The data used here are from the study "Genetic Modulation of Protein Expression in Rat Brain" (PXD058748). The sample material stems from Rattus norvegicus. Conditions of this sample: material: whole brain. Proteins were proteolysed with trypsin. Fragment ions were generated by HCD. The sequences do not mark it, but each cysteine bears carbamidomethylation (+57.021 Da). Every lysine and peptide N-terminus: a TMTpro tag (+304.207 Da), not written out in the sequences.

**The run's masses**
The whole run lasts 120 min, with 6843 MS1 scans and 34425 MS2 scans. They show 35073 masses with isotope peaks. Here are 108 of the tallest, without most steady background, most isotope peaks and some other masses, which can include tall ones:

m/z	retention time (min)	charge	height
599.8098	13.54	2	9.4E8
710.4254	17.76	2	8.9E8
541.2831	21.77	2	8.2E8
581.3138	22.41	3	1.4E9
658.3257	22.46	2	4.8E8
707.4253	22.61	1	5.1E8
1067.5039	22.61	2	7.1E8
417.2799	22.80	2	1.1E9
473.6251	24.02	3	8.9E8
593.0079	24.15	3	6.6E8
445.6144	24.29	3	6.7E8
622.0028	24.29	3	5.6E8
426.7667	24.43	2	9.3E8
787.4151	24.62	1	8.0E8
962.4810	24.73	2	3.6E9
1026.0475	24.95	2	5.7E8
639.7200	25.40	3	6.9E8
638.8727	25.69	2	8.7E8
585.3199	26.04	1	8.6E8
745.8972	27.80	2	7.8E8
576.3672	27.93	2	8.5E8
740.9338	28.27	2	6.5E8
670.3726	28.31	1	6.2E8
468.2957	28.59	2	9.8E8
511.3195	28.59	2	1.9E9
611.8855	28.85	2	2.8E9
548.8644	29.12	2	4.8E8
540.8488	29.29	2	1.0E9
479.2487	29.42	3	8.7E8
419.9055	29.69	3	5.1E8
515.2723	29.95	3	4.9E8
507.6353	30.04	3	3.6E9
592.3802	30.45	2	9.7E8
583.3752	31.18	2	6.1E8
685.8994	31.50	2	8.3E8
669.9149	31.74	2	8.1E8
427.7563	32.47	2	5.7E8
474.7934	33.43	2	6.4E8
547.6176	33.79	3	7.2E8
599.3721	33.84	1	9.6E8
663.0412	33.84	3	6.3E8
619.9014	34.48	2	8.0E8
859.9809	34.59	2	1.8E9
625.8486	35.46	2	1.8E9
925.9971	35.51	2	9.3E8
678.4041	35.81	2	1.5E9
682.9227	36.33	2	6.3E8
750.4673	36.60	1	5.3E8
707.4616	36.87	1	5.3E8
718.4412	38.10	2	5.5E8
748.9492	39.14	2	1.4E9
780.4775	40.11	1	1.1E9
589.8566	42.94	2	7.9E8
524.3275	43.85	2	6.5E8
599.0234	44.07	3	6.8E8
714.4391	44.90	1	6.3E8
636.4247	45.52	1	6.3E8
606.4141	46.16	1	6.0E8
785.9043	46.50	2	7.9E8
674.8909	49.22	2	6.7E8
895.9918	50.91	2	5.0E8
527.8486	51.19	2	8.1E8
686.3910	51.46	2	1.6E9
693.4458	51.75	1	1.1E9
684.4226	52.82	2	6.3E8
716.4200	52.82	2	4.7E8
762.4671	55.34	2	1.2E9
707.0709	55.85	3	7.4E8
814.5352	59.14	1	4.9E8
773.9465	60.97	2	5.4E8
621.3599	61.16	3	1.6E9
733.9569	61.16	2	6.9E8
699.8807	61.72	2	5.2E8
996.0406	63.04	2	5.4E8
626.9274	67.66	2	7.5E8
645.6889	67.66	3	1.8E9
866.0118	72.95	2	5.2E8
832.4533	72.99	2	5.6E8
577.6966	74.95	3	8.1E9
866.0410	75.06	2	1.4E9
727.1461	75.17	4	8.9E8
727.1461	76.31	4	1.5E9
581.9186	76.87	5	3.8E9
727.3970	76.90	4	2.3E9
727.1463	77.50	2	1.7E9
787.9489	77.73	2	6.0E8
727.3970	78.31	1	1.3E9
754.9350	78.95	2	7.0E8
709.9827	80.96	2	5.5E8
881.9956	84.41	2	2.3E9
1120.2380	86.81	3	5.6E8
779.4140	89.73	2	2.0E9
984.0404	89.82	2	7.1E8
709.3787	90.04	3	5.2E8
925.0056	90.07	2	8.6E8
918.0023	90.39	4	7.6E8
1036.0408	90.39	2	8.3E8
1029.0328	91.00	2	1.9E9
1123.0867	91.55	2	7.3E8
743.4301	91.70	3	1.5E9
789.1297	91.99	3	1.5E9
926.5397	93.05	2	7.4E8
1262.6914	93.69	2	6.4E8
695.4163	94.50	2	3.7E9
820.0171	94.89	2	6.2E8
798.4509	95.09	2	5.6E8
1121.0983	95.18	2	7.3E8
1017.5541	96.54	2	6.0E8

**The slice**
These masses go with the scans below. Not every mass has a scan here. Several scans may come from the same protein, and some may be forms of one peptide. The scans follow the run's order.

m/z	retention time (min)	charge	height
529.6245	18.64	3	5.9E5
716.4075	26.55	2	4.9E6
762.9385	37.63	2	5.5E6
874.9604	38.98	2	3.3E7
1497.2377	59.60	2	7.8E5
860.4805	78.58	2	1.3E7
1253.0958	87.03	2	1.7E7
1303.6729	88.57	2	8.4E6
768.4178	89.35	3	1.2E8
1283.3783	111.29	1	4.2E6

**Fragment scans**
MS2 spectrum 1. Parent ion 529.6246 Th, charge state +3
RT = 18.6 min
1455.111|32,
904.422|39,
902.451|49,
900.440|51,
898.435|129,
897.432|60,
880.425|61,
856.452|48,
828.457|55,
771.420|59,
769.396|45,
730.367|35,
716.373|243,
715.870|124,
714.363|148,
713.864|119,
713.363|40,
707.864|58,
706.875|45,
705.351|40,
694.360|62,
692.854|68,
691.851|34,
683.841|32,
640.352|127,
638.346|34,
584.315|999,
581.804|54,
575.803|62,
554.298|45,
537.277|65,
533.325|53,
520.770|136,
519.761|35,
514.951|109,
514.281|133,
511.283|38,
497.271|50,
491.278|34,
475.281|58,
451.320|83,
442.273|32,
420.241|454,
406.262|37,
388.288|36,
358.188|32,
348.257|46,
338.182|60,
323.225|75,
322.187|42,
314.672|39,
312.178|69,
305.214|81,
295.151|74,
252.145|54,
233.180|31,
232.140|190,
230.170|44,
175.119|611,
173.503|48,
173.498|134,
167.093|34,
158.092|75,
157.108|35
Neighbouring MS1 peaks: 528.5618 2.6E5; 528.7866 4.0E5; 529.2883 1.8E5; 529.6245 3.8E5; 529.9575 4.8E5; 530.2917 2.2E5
Candidate: DLREESQLHR (99%)
Annotated peaks:
175.119: y1+ +R
312.178: y2+ +H
640.352: y5+ +SQL
769.396: y6+ +E
898.435: y7+ +E
584.315: y9++ +LR
420.241: b1+ +D
533.325: b2+ +L
581.804: b7++
638.346: b8++ +L
706.875: b9++ +H
157.108: y1-H2O+
158.092: y1-NH3+
295.151: y2-NH3+
880.425: y7-H2O+
575.803: y9-NH3++
305.214: intact tag

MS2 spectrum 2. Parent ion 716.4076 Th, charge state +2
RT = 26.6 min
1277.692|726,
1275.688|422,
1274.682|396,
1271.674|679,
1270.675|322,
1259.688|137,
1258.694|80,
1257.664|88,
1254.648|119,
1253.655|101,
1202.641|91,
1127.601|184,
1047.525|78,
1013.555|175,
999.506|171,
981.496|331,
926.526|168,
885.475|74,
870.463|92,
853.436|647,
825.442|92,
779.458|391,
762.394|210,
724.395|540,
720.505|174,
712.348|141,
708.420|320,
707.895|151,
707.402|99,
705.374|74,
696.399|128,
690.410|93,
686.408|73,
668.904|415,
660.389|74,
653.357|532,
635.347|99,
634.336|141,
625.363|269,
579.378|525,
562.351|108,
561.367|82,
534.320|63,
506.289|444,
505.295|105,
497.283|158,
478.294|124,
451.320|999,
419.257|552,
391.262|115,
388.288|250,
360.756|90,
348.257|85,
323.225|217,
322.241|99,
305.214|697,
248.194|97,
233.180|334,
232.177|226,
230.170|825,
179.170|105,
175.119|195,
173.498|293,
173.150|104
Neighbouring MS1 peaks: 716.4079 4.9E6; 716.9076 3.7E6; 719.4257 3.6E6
Candidate: NSFAEQK (99%)
Annotated peaks:
451.320: y1+ +K
579.378: y2+ +Q
708.420: y3+ +E
779.458: y4+ +A
926.526: y5+ +F
1013.555: y6+ +S
419.257: b1+ +N
506.289: b2+ +S
653.357: b3+ +F
724.395: b4+ +A
853.436: b5+ +E
981.496: b6+ +Q
561.367: y2-H2O+
562.351: y2-NH3+
690.410: y3-H2O+
635.347: b3-H2O+
391.262: a1+
478.294: a2+
625.363: a3+
696.399: a4+
825.442: a5+
707.402: precursor-H2O++
707.895: precursor-NH3++
305.214: intact tag

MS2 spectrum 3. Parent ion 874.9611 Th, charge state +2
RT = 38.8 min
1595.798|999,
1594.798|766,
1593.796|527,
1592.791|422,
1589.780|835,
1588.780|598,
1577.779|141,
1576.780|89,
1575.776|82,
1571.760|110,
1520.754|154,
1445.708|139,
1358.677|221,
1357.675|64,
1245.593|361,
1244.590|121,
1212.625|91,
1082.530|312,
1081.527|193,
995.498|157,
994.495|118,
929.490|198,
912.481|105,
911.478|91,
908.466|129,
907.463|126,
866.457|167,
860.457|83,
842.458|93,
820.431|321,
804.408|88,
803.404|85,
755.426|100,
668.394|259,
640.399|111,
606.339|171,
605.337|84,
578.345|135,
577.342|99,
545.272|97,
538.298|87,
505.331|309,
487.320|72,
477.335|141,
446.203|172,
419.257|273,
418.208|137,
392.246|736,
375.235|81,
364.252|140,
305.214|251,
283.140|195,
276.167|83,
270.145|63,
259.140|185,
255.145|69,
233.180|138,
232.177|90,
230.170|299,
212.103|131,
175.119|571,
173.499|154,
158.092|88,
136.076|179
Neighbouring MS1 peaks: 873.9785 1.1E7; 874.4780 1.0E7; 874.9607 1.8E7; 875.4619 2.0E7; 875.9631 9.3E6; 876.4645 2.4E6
Candidate: SLYSSSPGGAYVTR (99%)
Annotated peaks:
175.119: y1+ +R
276.167: y2+ +T
375.235: y3+ +V
538.298: y4+ +Y
820.431: y8+
907.463: y9+ +S
994.495: y10+ +S
1081.527: y11+ +S
1244.590: y12+ +Y
1357.675: y13+ +L
392.246: b1+ +S
505.331: b2+ +L
668.394: b3+ +Y
755.426: b4+ +S
842.458: b5+ +S
929.490: b6+ +S
158.092: y1-NH3+
259.140: y2-NH3+
803.404: y8-NH3+
487.320: b2-H2O+
911.478: b6-H2O+
364.252: a1+
477.335: a2+
640.399: a3+
212.103: internal PGG
283.140: internal PGGA
446.203: internal PGGAY
545.272: internal PGGAYV
136.076: immonium Y
305.214: intact tag
804.408: y8-NH3+ isotope
908.466: y9+ isotope
912.481: b6-H2O+ isotope

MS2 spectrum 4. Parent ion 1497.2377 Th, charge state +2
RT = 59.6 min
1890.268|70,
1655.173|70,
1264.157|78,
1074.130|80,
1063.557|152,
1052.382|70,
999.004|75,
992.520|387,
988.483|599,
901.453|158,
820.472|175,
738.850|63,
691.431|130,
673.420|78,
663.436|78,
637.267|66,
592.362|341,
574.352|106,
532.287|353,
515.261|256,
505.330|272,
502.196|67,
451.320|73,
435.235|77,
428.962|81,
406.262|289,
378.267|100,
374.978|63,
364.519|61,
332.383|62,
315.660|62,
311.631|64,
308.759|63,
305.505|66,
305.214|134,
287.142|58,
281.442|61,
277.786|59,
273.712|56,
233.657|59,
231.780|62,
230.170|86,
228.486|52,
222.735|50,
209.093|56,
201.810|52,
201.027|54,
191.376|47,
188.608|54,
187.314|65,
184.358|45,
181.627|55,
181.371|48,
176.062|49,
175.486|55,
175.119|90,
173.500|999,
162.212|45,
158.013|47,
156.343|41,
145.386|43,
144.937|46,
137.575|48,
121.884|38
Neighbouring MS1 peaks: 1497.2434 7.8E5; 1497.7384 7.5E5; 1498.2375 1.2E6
Candidate: TVSVEGDAPGSDLSTAVDSPGSQPPYR (90%)
Annotated peaks:
175.119: y1+ +R
435.235: y3+ +PY
532.287: y4+ +P
901.453: y8+
988.483: y9+ +S
406.262: b1+ +T
505.330: b2+ +V
592.362: b3+ +S
691.431: b4+ +V
820.472: b5+ +E
992.520: b7+ +GD
1063.557: b8+ +A
515.261: y4-NH3+
574.352: b3-H2O+
673.420: b4-H2O+
378.267: a1+
663.436: a4+
305.214: intact tag

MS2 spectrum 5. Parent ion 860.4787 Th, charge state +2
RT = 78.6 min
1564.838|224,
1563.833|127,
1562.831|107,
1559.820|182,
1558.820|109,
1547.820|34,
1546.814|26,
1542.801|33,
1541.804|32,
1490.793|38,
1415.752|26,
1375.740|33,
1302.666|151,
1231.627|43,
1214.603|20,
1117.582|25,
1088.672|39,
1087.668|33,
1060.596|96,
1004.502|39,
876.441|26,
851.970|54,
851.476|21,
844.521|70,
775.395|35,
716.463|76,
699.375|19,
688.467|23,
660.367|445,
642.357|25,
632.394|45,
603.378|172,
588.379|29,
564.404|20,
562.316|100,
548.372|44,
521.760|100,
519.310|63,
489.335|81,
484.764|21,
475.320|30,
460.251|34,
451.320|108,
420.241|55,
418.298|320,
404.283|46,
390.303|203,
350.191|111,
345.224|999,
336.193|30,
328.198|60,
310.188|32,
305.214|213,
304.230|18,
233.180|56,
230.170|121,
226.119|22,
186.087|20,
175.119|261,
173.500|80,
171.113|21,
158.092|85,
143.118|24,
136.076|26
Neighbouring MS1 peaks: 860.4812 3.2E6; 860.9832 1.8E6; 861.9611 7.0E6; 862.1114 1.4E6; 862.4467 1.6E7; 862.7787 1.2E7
Candidate: IANLQTDLSDGLR (99%)
Annotated peaks:
175.119: y1+ +R
345.224: y3+ +GL
460.251: y4+ +D
660.367: y6+ +LS
775.395: y7+ +D
876.441: y8+ +T
1004.502: y9+ +Q
1117.582: y10+ +L
1231.627: y11+ +N
1302.666: y12+ +A
418.298: b1+ +I
489.335: b2+ +A
603.378: b3+ +N
716.463: b4+ +L
844.521: b5+ +Q
1060.596: b7+ +TD
1375.740: b10+ +LSD
158.092: y1-NH3+
328.198: y3-NH3+
642.357: y6-H2O+
1214.603: y11-NH3+
390.303: a1+
688.467: a4+
851.476: precursor-H2O++
851.970: precursor-NH3++
143.118: internal GL-CO
171.113: internal GL
186.087: internal AN
305.214: intact tag

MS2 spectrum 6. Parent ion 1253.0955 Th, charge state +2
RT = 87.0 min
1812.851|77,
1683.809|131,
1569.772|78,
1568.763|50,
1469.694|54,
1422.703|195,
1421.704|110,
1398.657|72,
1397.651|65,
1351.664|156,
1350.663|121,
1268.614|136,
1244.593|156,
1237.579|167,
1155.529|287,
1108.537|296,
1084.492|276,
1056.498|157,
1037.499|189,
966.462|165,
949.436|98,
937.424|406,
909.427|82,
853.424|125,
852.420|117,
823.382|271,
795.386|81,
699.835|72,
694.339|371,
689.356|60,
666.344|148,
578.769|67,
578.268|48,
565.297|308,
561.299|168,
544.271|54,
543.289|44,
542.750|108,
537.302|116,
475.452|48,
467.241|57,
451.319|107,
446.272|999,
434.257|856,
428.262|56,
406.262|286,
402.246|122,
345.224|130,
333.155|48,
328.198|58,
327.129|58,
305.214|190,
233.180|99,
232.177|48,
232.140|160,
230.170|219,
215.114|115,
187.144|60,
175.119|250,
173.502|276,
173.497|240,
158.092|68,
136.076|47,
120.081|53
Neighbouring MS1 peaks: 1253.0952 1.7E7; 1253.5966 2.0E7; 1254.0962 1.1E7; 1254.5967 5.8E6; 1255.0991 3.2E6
Candidate: EMEENFALEAANYQDTIGR (99%)
Annotated peaks:
175.119: y1+ +R
232.140: y2+ +G
345.224: y3+ +I
446.272: y4+ +T
561.299: y5+ +D
689.356: y6+ +Q
852.420: y7+ +Y
966.462: y8+ +N
1037.499: y9+ +A
1108.537: y10+ +A
1237.579: y11+ +E
1350.663: y12+ +L
1421.704: y13+ +A
1568.763: y14+ +F
434.257: b1+ +E
565.297: b2+ +M
694.339: b3+ +E
823.382: b4+ +E
937.424: b5+ +N
1084.492: b6+ +F
1155.529: b7+ +A
1268.614: b8+ +L
1397.651: b9+ +E
158.092: y1-NH3+
215.114: y2-NH3+
328.198: y3-NH3+
428.262: y4-H2O+
543.289: y5-H2O+
544.271: y5-NH3+
949.436: y8-NH3+
406.262: a1+
537.302: a2+
666.344: a3+
795.386: a4+
909.427: a5+
1056.498: a6+
1244.593: precursor-NH3++
333.155: internal NFA
120.081: immonium F
136.076: immonium Y
305.214: intact tag
853.424: y7+ isotope
1351.664: y12+ isotope
1398.657: b9+ isotope
1569.772: y14+ isotope

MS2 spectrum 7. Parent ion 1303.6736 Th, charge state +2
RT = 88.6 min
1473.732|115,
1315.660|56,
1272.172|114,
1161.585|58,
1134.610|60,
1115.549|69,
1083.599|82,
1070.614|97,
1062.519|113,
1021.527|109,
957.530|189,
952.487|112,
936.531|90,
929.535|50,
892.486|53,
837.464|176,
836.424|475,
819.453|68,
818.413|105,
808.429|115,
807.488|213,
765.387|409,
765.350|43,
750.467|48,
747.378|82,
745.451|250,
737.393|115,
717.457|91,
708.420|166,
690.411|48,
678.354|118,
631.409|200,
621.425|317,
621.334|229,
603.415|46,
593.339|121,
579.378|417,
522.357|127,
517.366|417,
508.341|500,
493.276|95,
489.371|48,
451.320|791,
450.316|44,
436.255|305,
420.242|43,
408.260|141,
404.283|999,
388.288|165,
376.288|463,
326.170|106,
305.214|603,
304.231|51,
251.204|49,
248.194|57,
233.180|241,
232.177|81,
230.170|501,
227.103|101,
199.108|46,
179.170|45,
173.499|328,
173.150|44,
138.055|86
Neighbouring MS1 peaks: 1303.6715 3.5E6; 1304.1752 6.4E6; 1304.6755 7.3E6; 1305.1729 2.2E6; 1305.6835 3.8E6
Candidate: MGQGSAPEVNFTFEGEIGK (99%)
Annotated peaks:
451.320: y1+ +K
508.341: y2+ +G
621.425: y3+ +I
750.467: y4+ +E
807.488: y5+ +G
936.531: y6+ +E
1083.599: y7+ +F
436.255: b1+ +M
493.276: b2+ +G
621.334: b3+ +Q
678.354: b4+ +G
765.387: b5+ +S
836.424: b6+ +A
1062.519: b8+ +PE
1161.585: b9+ +V
603.415: y3-H2O+
747.378: b5-H2O+
818.413: b6-H2O+
408.260: a1+
593.339: a3+
737.393: a5+
808.429: a6+
326.170: internal PEV
305.214: intact tag

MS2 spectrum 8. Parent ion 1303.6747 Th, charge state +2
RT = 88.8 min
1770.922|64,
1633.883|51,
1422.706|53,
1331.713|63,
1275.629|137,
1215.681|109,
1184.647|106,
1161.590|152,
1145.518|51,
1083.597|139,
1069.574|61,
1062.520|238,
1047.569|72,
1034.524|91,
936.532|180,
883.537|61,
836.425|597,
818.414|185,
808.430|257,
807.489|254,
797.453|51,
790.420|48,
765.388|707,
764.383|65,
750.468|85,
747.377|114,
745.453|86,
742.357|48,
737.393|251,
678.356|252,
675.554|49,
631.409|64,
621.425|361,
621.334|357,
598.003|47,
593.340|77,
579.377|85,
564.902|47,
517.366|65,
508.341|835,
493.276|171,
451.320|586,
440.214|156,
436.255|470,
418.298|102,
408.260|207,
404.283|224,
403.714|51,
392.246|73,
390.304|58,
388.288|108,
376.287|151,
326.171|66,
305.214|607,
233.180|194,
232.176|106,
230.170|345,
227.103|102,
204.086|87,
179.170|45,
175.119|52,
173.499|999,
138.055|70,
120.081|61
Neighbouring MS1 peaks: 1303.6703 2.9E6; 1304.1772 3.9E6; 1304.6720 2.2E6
The same precursor as scan 7 and at about the same time. Recurring here: that scan's b9+, y1+, y2+, y3+, y4+, y5+, y6+ and y7+.
Candidate: MGQGSAPEVNFTFEGEIGK (99%)
Annotated peaks:
451.320: y1+ +K
508.341: y2+ +G
621.425: y3+ +I
750.468: y4+ +E
807.489: y5+ +G
936.532: y6+ +E
1083.597: y7+ +F
1184.647: y8+ +T
1331.713: y9+ +F
1770.922: y13+
436.255: b1+ +M
493.276: b2+ +G
621.334: b3+ +Q
678.356: b4+ +G
765.388: b5+ +S
836.425: b6+ +A
1062.520: b8+ +PE
1161.590: b9+ +V
1275.629: b10+ +N
1422.706: b11+ +F
747.377: b5-H2O+
818.414: b6-H2O+
408.260: a1+
593.340: a3+
737.393: a5+
808.430: a6+
1034.524: a8+
227.103: internal PE
326.171: internal PEV
440.214: internal PEVN
120.081: immonium F
305.214: intact tag

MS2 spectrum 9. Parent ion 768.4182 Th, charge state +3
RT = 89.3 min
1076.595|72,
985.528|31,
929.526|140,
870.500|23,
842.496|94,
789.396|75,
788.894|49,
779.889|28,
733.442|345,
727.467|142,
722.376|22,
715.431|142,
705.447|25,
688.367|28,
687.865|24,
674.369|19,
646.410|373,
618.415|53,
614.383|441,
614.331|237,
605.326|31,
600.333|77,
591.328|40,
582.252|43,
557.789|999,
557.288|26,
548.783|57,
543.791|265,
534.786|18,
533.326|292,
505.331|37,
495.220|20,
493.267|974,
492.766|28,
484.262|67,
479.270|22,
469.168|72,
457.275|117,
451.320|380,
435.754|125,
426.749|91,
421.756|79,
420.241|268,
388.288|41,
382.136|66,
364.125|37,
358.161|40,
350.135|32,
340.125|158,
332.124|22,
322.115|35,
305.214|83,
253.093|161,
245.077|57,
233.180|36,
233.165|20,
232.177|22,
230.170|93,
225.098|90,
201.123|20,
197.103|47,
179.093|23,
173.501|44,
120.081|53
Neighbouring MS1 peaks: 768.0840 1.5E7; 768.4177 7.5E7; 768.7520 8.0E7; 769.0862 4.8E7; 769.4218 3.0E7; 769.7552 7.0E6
Candidate: DLISHDELFSDIYK (99%)
Annotated peaks:
451.320: y1+ +K
614.383: y2+ +Y
727.467: y3+ +I
842.496: y4+ +D
929.526: y5+ +S
1076.595: y6+ +F
420.241: b1+ +D
533.326: b2+ +L
646.410: b3+ +I
733.442: b4+ +S
870.500: b5+ +H
435.754: b5++
985.528: b6+ +D
493.267: b6++
557.789: b7++ +E
614.331: b8++ +L
687.865: b9++ +F
788.894: b11++ +SD
715.431: b4-H2O+
426.749: b5-H2O++
484.262: b6-H2O++
548.783: b7-H2O++
605.326: b8-H2O++
722.376: b10-H2O++
779.889: b11-H2O++
505.331: a2+
618.415: a3+
705.447: a4+
197.103: internal SH-CO
201.123: internal IS
225.098: internal SH
245.077: internal DE
253.093: internal HD
322.115: internal SHD-H2O
332.124: internal FSD-H2O
340.125: internal SHD
350.135: internal FSD
358.161: internal DEL
364.125: internal HDE-H2O
382.136: internal HDE
469.168: internal SHDE
495.220: internal HDEL
120.081: immonium F
305.214: intact tag
688.367: b9++ isotope
789.396: b11++ isotope

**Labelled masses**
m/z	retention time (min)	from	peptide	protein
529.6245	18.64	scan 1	DLREESQLHR	Iqsec2
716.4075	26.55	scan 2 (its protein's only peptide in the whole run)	NSFAEQK	Pnpla8 (rests on one peptide)
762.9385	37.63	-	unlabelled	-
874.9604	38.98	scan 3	SLYSSSPGGAYVTR	Vim
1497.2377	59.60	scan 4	TVSVEGDAPGSDLSTAVDSPGSQPPYR	Iqsec2
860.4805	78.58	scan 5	IANLQTDLSDGLR	Flna
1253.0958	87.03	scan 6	EMEENFALEAANYQDTIGR	Vim
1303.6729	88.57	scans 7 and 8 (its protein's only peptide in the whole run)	MGQGSAPEVNFTFEGEIGK	Lxn (rests on one peptide)
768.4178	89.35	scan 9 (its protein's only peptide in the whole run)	DLISHDELFSDIYK	Tpt1 (rests on one peptide)
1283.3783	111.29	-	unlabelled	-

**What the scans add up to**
- Scans 1 and 4: 2 peptides of IQ motif and Sec7 domain ArfGEF 2 (Iqsec2, A0A8I6GKX8). These scans cover residues 60-69 and 244-270 of its 1488 residues.
- Scans 3 and 6: 2 peptides of Vimentin (Vim, P31000). These scans cover residues 51-64 and 346-364 of its 466 residues.